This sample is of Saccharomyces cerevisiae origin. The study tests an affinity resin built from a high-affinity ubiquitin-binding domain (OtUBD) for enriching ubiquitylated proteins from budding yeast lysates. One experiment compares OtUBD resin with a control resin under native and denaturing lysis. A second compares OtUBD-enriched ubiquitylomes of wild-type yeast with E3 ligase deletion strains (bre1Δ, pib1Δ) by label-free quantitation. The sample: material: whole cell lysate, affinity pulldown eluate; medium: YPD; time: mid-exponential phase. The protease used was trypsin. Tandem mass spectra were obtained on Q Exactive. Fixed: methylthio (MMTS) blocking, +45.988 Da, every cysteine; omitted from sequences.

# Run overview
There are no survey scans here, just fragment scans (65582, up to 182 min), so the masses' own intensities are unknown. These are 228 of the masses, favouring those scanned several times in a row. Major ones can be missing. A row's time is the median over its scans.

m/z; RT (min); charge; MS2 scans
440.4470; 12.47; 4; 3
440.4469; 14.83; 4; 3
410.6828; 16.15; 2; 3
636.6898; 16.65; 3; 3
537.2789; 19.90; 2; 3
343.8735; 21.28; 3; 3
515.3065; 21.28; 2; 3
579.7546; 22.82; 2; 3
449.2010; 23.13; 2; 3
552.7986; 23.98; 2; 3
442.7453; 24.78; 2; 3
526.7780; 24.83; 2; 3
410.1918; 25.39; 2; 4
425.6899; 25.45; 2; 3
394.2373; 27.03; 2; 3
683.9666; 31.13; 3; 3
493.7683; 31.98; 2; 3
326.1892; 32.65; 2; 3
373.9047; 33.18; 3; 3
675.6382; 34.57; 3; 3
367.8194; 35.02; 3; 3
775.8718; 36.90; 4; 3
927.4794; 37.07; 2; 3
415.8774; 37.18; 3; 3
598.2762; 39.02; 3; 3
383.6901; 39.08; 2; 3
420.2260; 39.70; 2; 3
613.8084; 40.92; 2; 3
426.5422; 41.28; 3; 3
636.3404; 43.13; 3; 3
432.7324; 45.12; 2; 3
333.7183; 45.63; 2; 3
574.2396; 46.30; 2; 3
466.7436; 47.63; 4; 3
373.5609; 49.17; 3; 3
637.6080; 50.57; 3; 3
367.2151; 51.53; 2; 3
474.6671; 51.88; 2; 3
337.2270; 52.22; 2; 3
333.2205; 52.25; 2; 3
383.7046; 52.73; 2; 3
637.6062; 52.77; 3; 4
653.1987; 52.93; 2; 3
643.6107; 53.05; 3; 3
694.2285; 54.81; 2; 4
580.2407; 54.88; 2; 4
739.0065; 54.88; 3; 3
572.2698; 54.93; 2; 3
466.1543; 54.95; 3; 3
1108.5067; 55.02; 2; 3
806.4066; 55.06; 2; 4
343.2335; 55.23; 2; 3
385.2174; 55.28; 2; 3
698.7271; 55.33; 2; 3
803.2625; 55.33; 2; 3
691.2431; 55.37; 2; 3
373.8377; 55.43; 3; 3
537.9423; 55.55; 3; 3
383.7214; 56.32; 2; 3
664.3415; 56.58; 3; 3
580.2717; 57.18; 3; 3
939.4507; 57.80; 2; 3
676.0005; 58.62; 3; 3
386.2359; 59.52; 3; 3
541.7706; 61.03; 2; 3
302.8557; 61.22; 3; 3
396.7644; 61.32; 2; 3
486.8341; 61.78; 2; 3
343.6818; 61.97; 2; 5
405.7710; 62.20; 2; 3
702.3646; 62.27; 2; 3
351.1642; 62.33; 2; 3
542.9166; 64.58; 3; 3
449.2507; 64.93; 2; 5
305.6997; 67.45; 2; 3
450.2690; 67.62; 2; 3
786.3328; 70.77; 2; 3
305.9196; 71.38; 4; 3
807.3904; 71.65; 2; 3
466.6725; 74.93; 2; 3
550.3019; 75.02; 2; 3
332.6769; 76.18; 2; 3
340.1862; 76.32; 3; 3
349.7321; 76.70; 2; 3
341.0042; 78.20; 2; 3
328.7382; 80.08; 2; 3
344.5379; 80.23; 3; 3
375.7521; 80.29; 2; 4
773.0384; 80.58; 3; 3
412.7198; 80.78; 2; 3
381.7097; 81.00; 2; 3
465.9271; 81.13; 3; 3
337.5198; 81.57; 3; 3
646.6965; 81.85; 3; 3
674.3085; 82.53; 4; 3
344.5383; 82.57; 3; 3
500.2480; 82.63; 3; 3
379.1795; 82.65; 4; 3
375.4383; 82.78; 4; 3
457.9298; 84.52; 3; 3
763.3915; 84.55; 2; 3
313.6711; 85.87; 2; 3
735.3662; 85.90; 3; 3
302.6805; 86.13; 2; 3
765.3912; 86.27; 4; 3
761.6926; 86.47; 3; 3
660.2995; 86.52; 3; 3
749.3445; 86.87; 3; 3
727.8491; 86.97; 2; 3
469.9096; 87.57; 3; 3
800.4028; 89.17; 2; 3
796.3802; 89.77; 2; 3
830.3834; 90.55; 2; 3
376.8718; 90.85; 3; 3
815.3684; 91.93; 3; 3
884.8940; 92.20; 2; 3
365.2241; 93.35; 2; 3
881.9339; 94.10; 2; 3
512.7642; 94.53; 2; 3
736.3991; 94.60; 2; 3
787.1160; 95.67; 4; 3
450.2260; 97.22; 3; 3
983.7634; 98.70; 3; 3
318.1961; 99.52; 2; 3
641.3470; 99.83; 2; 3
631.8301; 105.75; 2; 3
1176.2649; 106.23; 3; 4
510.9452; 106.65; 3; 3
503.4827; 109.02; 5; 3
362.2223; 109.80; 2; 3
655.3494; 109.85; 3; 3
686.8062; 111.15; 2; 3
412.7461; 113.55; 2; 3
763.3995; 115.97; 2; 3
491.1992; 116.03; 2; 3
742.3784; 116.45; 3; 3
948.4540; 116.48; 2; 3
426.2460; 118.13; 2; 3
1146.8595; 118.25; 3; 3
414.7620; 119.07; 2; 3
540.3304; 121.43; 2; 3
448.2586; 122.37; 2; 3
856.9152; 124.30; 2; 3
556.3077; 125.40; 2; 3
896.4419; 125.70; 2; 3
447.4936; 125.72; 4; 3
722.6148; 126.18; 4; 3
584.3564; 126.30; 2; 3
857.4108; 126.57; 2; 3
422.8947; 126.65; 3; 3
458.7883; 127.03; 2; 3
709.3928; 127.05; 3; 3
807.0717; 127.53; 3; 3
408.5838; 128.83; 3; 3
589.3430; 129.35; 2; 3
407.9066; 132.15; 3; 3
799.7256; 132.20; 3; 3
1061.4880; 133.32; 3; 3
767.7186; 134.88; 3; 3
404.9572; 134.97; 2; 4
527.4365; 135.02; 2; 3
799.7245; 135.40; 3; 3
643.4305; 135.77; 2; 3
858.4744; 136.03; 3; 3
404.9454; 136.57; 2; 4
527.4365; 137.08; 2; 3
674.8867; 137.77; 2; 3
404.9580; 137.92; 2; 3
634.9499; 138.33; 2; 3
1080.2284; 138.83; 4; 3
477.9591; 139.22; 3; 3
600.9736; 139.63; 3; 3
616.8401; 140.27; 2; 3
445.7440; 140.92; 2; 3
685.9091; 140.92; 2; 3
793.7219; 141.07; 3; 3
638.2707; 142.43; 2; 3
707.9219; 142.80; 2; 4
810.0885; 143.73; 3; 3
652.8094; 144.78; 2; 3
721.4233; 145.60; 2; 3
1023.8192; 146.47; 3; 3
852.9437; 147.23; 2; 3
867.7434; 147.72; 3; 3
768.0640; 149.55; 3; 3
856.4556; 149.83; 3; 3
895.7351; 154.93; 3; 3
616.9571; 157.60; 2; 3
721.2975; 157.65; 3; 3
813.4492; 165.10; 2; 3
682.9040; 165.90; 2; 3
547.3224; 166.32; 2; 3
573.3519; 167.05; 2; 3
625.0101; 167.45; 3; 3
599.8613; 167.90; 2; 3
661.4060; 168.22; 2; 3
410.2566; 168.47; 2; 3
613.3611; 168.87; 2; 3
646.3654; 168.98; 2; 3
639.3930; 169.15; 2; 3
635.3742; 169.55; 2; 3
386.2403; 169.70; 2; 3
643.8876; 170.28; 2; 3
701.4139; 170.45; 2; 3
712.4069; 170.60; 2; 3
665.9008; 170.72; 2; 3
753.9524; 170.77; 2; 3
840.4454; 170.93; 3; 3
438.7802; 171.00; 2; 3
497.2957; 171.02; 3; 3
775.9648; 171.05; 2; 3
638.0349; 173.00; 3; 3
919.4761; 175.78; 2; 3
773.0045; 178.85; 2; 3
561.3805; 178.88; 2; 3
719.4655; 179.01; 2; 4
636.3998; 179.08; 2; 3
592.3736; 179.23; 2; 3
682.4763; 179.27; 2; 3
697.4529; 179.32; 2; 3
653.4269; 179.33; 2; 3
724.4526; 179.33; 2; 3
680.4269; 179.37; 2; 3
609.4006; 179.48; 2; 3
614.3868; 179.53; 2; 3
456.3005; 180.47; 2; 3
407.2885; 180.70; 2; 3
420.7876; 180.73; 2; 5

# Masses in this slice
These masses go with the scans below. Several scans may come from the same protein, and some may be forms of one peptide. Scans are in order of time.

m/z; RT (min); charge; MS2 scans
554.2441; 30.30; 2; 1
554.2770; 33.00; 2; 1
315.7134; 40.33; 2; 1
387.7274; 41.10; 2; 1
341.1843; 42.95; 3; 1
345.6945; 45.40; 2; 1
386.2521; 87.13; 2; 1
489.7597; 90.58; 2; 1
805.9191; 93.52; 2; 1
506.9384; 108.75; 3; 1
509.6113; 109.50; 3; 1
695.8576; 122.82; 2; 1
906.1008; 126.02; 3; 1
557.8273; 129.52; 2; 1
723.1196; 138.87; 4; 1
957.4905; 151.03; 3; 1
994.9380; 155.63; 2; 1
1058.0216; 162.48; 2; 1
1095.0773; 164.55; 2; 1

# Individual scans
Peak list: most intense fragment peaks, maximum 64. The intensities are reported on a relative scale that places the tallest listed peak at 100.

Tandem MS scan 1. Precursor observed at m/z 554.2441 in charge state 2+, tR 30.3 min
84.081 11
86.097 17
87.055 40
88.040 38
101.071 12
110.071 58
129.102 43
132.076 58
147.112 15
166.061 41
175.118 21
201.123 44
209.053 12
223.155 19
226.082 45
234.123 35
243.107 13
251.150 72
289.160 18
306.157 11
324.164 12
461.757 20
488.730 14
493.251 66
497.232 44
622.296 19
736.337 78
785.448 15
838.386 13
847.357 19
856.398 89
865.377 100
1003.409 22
Peak identities:
* 175.118 = y_1
* 289.160 = y_2
* 493.251 = y_4
* 622.296 = y_5
* 736.337 = y_6
* 865.377 = y_7
* 243.107 = b_2
* 847.357 = y_7-H2O
* 226.082 = b_2-NH3
* 87.055 = a_1
* 101.071 = immonium Q
Possible peptides:
1. NQENEGFNR	very high
Source protein: Exocyst complex component SEC8 (SEC8, P32855)

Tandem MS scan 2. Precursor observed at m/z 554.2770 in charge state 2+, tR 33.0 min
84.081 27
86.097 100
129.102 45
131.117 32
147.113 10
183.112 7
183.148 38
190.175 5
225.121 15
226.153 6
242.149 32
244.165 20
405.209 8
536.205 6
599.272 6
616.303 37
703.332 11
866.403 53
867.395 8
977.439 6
Peak identities:
* 147.113 = y_1
* 616.303 = y_6
* 866.403 = y_8
* 242.149 = b_2
* 405.209 = b_3
* 703.332 = b_6
* 129.102 = y_1-H2O
* 599.272 = y_6-NH3
* 977.439 = y_9-NH3
* 225.121 = b_2-NH3
* 84.081 = immonium K-NH3
* 86.097 = immonium L/I
Possible peptides:
1. IQYSPNSGNK	very high
Source protein: Maintenance of mitochondrial morphology protein 1 (MMM1, P41800)

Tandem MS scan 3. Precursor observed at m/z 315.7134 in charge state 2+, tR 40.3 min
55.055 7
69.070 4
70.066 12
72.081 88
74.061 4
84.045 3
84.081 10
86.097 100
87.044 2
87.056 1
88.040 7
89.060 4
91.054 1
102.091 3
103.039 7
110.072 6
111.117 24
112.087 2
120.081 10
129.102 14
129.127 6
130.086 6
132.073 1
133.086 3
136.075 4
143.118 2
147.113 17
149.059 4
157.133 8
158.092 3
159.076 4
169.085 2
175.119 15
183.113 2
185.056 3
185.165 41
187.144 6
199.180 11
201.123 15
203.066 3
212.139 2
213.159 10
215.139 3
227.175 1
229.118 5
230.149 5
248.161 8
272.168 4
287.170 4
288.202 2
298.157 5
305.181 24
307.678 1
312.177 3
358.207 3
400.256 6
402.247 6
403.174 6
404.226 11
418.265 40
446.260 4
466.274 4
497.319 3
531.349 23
Peak identities: nothing assigned
Possible peptides: unassigned

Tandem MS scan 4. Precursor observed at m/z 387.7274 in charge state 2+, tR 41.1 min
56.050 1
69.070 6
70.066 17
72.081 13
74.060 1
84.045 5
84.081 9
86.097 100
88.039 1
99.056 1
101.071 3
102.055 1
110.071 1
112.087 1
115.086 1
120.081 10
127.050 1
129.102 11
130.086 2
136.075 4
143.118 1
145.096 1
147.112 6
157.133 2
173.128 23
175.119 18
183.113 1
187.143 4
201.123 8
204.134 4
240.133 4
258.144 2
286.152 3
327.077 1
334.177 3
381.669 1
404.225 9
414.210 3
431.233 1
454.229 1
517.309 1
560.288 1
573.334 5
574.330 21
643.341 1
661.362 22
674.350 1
Peak identities:
* 175.119 = y_1
* 404.225 = y_4
* 517.309 = y_5
* 574.330 = y_6
* 661.362 = y_7
* 201.123 = b_2
* 258.144 = b_3
* 183.113 = b_2-H2O
* 240.133 = b_3-H2O
* 173.128 = a_2
* 86.097 = immonium L/I
* 112.087 = immonium R-NH3
Possible peptides:
1. ISGLSAAR	very high
Source protein: mRNA 3'-end-processing protein RNA14 (RNA14, P25298)

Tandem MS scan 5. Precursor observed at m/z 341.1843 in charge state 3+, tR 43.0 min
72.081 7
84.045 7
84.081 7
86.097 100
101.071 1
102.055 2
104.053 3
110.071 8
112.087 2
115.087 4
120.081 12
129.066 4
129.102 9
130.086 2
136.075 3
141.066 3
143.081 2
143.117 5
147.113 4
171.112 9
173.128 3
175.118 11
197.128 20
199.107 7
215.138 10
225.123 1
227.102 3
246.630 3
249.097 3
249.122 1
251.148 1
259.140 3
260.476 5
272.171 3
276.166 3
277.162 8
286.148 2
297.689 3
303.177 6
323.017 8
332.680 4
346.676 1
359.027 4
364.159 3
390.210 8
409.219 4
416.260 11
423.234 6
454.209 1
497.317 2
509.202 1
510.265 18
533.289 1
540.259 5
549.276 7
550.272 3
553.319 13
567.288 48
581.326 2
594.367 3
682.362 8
Peak identities:
* 175.118 = y_1
* 303.177 = y_2
* 416.260 = y_3
* 553.319 = y_4
* 277.162 = y_4(2+)
* 682.362 = y_5
* 390.210 = y_6(2+)
* 260.476 = y_6(3+)
* 286.148 = y_2-NH3
* 332.680 = y_5-H2O(2+)
* 225.123 = b_2-H2O
* 102.055 = a_1
* 215.138 = a_2
* 199.107 = int. PE-CO
* 227.102 = int. PE
* 251.148 = int. HL
* 364.159 = int. PEH
* 84.045 = immonium E-H2O
* 86.097 = immonium L/I
* 101.071 = immonium Q
* 110.071 = immonium H
* 112.087 = immonium R-NH3
Possible peptides:
1. ELPEHLQR	very high
Source protein: Maintenance of mitochondrial morphology protein 1 (MMM1, P41800)

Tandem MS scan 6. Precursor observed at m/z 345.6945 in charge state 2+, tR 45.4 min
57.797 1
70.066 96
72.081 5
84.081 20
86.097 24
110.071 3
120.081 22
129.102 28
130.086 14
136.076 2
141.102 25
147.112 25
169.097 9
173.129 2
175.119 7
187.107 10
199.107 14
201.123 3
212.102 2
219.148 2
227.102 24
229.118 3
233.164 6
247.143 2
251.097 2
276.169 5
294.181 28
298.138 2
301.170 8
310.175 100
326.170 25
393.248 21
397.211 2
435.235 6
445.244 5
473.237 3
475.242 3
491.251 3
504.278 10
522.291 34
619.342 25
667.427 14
Peak identities: nothing assigned
Possible peptides: no peptide assigned

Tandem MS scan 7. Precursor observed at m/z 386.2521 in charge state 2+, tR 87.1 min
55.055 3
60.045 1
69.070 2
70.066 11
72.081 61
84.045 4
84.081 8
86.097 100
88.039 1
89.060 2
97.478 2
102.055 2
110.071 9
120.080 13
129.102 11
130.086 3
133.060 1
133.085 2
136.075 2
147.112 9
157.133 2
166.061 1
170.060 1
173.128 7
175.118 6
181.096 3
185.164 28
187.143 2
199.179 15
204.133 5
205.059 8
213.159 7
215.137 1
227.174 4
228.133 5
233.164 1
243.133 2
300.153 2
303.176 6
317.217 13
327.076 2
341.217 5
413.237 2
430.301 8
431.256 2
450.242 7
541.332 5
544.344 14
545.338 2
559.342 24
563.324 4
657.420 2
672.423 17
Peak identities:
* 147.112 = y_1
* 317.217 = y_3
* 430.301 = y_4
* 559.342 = y_5
* 672.423 = y_6
* 213.159 = b_2
* 129.102 = y_1-H2O
* 130.086 = y_1-NH3
* 541.332 = y_5-H2O
* 185.164 = a_2
* 215.137 = int. LE-CO
* 243.133 = int. LE
* 300.153 = int. ELG
* 413.237 = int. LELG
* 72.081 = immonium V
* 84.045 = immonium E-H2O
* 84.081 = immonium K-NH3
* 86.097 = immonium L/I
* 102.055 = immonium E
Possible peptides:
1. VLELGLK	very high
Source protein: mRNA 3'-end-processing protein RNA14 (RNA14, P25298)

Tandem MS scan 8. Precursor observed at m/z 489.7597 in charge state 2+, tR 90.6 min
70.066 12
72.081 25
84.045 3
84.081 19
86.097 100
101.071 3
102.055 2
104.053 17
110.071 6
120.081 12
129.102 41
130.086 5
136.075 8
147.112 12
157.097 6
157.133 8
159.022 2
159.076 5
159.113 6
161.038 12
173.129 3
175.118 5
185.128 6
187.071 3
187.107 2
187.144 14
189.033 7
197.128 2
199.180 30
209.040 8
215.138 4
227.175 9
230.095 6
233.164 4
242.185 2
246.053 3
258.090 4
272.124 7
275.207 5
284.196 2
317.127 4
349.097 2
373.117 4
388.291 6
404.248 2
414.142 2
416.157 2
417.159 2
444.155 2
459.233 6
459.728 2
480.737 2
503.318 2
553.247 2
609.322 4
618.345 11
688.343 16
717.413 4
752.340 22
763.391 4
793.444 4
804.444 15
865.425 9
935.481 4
Peak identities:
* 147.112 = y_1
* 404.248 = y_4
* 553.247 = y_5
* 752.340 = y_7
* 865.425 = y_8
* 227.175 = b_2
* 688.343 = b_6
* 129.102 = y_1-H2O
* 130.086 = y_1-NH3
* 187.107 = y_2-NH3
* 199.180 = a_2
* 349.097 = int. AQC
* 84.045 = immonium Q-NH3
* 84.081 = immonium K-NH3
* 86.097 = immonium L/I
* 101.071 = immonium Q
Possible peptides:
1. ILAQCLSGK	very high
Source protein: mRNA 3'-end-processing protein RNA14 (RNA14, P25298)

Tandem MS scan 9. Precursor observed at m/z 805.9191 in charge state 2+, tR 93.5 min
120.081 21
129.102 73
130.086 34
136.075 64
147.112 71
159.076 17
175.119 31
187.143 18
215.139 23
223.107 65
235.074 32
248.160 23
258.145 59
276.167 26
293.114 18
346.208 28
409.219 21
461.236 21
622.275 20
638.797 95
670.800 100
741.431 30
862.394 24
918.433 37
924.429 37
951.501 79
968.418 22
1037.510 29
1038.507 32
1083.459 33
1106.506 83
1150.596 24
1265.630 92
Peak identities:
* 147.112 = y_1
* 346.208 = y_3
* 461.236 = y_4
* 924.429 = b_7
* 1037.510 = b_8
* 1150.596 = b_9
* 1265.630 = b_10
* 129.102 = y_1-H2O
* 130.086 = y_1-NH3
* 258.145 = y_2-NH3
* 120.081 = immonium F
* 136.075 = immonium Y
* 1038.507 = b_8 iso1
Possible peptides:
1. RQYFNTNLLDAQK	high
Source protein: mRNA 3'-end-processing protein RNA14 (RNA14, P25298)

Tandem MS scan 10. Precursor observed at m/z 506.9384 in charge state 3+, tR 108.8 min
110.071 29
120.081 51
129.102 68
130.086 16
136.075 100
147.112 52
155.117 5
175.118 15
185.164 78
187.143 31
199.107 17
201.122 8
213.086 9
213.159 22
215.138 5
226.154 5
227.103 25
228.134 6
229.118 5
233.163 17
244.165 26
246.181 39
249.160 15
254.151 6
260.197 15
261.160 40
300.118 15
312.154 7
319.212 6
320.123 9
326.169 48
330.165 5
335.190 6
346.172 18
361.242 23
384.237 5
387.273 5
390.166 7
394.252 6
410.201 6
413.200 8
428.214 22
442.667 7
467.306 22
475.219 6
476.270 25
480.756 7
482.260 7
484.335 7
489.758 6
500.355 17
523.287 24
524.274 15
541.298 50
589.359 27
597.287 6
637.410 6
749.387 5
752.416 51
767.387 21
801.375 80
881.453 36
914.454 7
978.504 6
Peak identities:
* 147.112 = y_1
* 260.197 = y_2
* 361.242 = y_3
* 476.270 = y_4
* 589.359 = y_5
* 752.416 = y_6
* 881.453 = y_7
* 978.504 = y_8
* 489.758 = y_8(2+)
* 428.214 = b_4
* 541.298 = b_5
* 767.387 = b_7
* 129.102 = y_1-H2O
* 130.086 = y_1-NH3
* 480.756 = y_8-H2O(2+)
* 199.107 = b_2-NH3
* 410.201 = b_4-H2O
* 523.287 = b_5-H2O
* 524.274 = b_5-NH3
* 749.387 = b_7-H2O
* 300.118 = int. SPD
* 312.154 = int. LDT-H2O
* 326.169 = int. PDL
* 330.165 = int. LDT
* 390.166 = int. PEY
* 413.200 = int. SPDL
* 136.075 = immonium Y
Possible peptides:
1. KSPDLPEYLDTIK	very high
Source protein: Maintenance of mitochondrial morphology protein 1 (MMM1, P41800)

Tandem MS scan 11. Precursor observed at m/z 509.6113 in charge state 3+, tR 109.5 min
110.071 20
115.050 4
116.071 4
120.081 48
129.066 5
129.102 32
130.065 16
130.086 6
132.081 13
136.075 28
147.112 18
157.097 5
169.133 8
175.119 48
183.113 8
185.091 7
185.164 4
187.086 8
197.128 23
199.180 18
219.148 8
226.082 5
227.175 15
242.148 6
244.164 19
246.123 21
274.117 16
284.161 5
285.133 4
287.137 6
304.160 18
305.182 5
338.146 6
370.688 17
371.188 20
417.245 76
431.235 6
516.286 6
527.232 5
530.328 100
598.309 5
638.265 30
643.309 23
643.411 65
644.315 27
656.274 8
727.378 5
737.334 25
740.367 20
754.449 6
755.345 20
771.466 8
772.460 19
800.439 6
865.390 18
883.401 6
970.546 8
Peak identities:
* 175.119 = y_1
* 304.160 = y_2
* 417.245 = y_3
* 530.328 = y_4
* 643.411 = y_5
* 771.466 = y_6
* 656.274 = b_5
* 755.345 = b_6
* 883.401 = b_7
* 287.137 = y_2-NH3
* 754.449 = y_6-NH3
* 226.082 = b_2-H2O
* 638.265 = b_5-H2O
* 737.334 = b_6-H2O
* 865.390 = b_7-H2O
* 199.180 = int. IL-CO
* 227.175 = int. IL
* 242.148 = int. QI
* 285.133 = int. FH
* 527.232 = int. NFHQ
* 110.071 = immonium H
* 120.081 = immonium F
Possible peptides:
1. ENFHQVQILLER as its M+1 isotope	very high
Source protein: Exocyst complex component SEC8 (SEC8, P32855)

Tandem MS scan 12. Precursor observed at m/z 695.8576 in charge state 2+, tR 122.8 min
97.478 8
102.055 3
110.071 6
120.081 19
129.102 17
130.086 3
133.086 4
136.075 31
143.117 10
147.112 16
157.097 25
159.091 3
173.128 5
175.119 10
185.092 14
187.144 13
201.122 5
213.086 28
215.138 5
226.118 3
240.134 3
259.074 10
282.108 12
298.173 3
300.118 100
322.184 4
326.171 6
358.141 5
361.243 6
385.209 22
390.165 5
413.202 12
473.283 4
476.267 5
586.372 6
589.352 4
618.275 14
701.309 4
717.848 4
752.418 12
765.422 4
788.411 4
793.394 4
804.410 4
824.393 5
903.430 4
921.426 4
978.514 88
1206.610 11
Against scan 10, this peptide measures about 128.09 Da lighter. The peaks in common include scan 10's y_1, y_3, y_4, y_5, y_6 and y_8. Shifted by that mass: scan 10's b_4 to 300.118 (b_3 here), b_5 to 413.202 (b_4 here).
Peak identities:
* 147.112 = y_1
* 361.243 = y_3
* 476.267 = y_4
* 589.352 = y_5
* 752.418 = y_6
* 978.514 = y_8
* 185.092 = b_2
* 300.118 = b_3
* 413.202 = b_4
* 129.102 = y_1-H2O
* 130.086 = y_1-NH3
* 282.108 = b_3-H2O
* 157.097 = a_2
* 385.209 = a_4
* 187.144 = int. TI-CO
* 213.086 = int. PD
* 215.138 = int. TI
* 326.171 = int. PDL
* 390.165 = int. PEY
* 618.275 = int. PEYLD
* 102.055 = immonium E
* 136.075 = immonium Y
Possible peptides:
1. SPDLPEYLDTIK	very high
Source protein: Maintenance of mitochondrial morphology protein 1 (MMM1, P41800)

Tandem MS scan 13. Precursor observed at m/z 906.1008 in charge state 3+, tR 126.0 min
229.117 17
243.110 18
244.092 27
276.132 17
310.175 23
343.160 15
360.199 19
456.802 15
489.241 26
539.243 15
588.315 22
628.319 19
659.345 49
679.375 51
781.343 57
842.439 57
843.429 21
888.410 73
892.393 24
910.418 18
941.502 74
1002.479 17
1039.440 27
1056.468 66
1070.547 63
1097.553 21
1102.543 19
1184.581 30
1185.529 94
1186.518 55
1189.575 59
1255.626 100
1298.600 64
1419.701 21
Peak identities:
* 310.175 = y_2
* 539.243 = y_4
* 781.343 = y_6
* 1056.468 = y_8
* 1298.600 = y_10
* 679.375 = b_6
* 842.439 = b_7
* 941.502 = b_8
* 1070.547 = b_9
* 1184.581 = b_10
* 1255.626 = b_11
* 628.319 = b_11(2+)
* 1039.440 = y_8-NH3
* 1186.518 = y_19-NH3(2+)
* 229.117 = int. VE
* 244.092 = int. EN
* 276.132 = int. FQ
* 343.160 = int. VEN
Possible peptides:
1. ILTHDVYVENAYLEFQNQNDYK	very high
Source protein: mRNA 3'-end-processing protein RNA14 (RNA14, P25298)

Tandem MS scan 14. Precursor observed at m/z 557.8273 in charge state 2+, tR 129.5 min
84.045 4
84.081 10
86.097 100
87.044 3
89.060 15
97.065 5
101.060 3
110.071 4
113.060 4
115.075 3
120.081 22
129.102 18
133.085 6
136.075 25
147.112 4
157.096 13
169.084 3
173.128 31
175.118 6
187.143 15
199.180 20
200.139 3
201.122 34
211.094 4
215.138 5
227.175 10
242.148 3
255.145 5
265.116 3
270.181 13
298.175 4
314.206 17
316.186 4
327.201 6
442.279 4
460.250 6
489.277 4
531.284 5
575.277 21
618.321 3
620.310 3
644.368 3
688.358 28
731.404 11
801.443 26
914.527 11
Peak identities:
* 175.118 = y_1
* 460.250 = y_4
* 575.277 = y_5
* 688.358 = y_6
* 801.443 = y_7
* 914.527 = y_8
* 201.122 = b_2
* 314.206 = b_3
* 173.128 = a_2
* 129.102 = int. VG-CO
* 157.096 = int. VG
* 199.180 = int. LL-CO
* 227.175 = int. LL
* 84.045 = immonium E-H2O
* 86.097 = immonium L/I
Possible peptides:
1. SLLLLDEVGR	very high
Source protein: DNA mismatch repair protein MSH3 (MSH3, P25336)

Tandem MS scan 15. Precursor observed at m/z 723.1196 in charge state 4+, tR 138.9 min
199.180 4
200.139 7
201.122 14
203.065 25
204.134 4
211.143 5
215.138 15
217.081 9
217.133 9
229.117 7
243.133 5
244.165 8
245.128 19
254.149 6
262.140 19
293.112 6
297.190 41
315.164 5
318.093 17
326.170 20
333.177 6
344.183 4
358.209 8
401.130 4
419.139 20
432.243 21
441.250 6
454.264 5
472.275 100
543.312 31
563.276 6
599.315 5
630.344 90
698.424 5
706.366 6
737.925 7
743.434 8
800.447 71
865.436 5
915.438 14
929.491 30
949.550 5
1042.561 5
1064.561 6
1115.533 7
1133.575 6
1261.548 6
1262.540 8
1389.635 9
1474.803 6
Peak identities:
* 262.140 = y_2
* 472.275 = y_4
* 543.312 = y_5
* 630.344 = y_6
* 743.434 = y_7
* 800.447 = y_8
* 929.491 = y_9
* 1042.561 = y_10
* 203.065 = b_2
* 318.093 = b_3
* 419.139 = b_4
* 1261.548 = b_13
* 1389.635 = b_14
* 454.264 = y_4-H2O
* 401.130 = b_4-H2O
* 915.438 = b_18-H2O(2+)
* 200.139 = int. AK
* 201.122 = int. IS
* 211.143 = int. PL
* 215.138 = int. LT
* 217.081 = int. DT
* 217.133 = int. PF-CO
* 229.117 = int. LD
* 243.133 = int. LE
* 245.128 = int. PF
* 297.190 = int. PAK
* 326.170 = int. PLD
* 344.183 = int. TLE
* 358.209 = int. PFL
Possible peptides:
1. SDDTPAKPSSSGMKPFLTLEGISAPLDK	high
Source protein: 3-isopropylmalate dehydratase (LEU1, P07264)

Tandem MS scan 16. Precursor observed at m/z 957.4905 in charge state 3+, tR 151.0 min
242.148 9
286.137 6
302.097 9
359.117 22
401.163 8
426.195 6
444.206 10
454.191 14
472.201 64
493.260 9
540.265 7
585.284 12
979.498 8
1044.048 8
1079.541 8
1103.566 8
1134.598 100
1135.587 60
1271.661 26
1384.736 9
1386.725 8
Peak identities:
* 493.260 = y_5
* 1134.598 = y_12
* 1271.661 = y_13
* 1384.736 = y_14
* 1044.048 = y_20(2+)
* 286.137 = b_3
* 401.163 = b_4
* 472.201 = b_5
* 585.284 = b_6
* 454.191 = b_5-H2O
* 444.206 = a_5
* 242.148 = int. IQ
* 302.097 = int. DDA
Possible peptides:
1. GLDDAIQALQM[Oxidation]QSVLHPSSLGSLATSSK	high
Source protein: Maintenance of mitochondrial morphology protein 1 (MMM1, P41800)

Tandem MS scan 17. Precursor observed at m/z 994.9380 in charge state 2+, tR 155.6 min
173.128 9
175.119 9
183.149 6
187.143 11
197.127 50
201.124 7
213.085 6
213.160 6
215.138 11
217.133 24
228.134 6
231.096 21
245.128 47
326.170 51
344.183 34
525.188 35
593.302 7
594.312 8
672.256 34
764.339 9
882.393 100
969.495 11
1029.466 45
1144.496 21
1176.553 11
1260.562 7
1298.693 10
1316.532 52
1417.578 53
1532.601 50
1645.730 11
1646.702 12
Peak identities:
* 175.119 = y_1
* 525.188 = y_4
* 672.256 = y_5
* 882.393 = y_7
* 1029.466 = y_8
* 1144.496 = y_9
* 1316.532 = y_11
* 1417.578 = y_12
* 1532.601 = y_13
* 215.138 = b_2
* 344.183 = b_3
* 197.127 = b_2-H2O
* 326.170 = b_3-H2O
* 187.143 = a_2
* 213.085 = int. TE-H2O
* 217.133 = int. FP-CO
* 231.096 = int. TE
* 245.128 = int. FP
Possible peptides:
1. ITELDTGDDFPIFSNCR	very high
Source protein: Maintenance of mitochondrial morphology protein 1 (MMM1, P41800)

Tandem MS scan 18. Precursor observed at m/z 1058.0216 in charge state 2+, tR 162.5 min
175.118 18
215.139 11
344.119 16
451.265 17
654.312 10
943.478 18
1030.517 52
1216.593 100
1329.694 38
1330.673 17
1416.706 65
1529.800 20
Peak identities:
* 175.118 = y_1
* 451.265 = y_3
* 943.478 = y_7
* 1030.517 = y_8
* 1216.593 = y_9
* 1329.694 = y_10
* 1416.706 = y_11
* 1529.800 = y_12
* 215.139 = a_2
* 344.119 = int. NND
Possible peptides:
1. LENNDLSLWSTYLDYIR	very high
Source protein: mRNA 3'-end-processing protein RNA14 (RNA14, P25298)

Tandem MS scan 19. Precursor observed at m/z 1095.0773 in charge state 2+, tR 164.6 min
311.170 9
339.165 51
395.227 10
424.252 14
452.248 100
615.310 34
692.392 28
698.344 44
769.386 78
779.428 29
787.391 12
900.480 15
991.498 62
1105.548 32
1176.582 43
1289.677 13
Peak identities:
* 395.227 = y_3
* 692.392 = y_6
* 779.428 = y_7
* 991.498 = y_9
* 1105.548 = y_10
* 1176.582 = y_11
* 1289.677 = y_12
* 339.165 = b_3
* 452.248 = b_4
* 615.310 = b_5
* 787.391 = b_7
* 900.480 = b_8
* 698.344 = b_6-H2O
* 769.386 = b_7-H2O
* 311.170 = a_3
* 424.252 = a_4
Possible peptides:
1. [Gln->pyro-Glu]-QNILYTALLANPDSPSLTFK	very high
Source protein: mRNA 3'-end-processing protein RNA14 (RNA14, P25298)

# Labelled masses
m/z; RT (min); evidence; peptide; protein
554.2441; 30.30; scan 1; NQENEGFNR; SEC8
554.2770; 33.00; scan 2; IQYSPNSGNK; MMM1
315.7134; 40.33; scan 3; unlabelled; -
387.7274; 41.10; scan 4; ISGLSAAR; RNA14
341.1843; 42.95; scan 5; ELPEHLQR; MMM1
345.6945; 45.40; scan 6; unlabelled; -
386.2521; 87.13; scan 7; VLELGLK; RNA14
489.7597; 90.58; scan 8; ILAQCLSGK; RNA14
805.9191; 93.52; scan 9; RQYFNTNLLDAQK; RNA14
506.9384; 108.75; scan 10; KSPDLPEYLDTIK; MMM1
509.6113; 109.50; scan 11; ENFHQVQILLER as its M+1 isotope; SEC8
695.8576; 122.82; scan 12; SPDLPEYLDTIK; MMM1
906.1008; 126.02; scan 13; ILTHDVYVENAYLEFQNQNDYK; RNA14
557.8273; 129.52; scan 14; SLLLLDEVGR; MSH3
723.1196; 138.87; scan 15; SDDTPAKPSSSGMKPFLTLEGISAPLDK; LEU1
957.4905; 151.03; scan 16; GLDDAIQALQM[Oxidation]QSVLHPSSLGSLATSSK; MMM1
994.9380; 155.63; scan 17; ITELDTGDDFPIFSNCR; MMM1
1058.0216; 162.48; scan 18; LENNDLSLWSTYLDYIR; RNA14
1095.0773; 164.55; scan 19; [Gln->pyro-Glu]-QNILYTALLANPDSPSLTFK; RNA14

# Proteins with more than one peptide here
- Scans 1 and 11: 2 peptides of Exocyst complex component SEC8 (SEC8, P32855). These scans cover residues 179-190 and 317-325 of its 1065 residues.
- Scans 2, 5, 10, 12, 16 and 17: 6 peptides of Maintenance of mitochondrial morphology protein 1 (MMM1, P41800). These scans cover residues 24-31, 64-91 and 233-272 of its 426 residues.
- Scans 4, 7, 8, 9, 13, 18 and 19: 7 peptides of mRNA 3'-end-processing protein RNA14 (RNA14, P25298). These scans cover residues 98-123, 335-354, 426-433, 445-466, 471-477 and 645-657 of its 677 residues.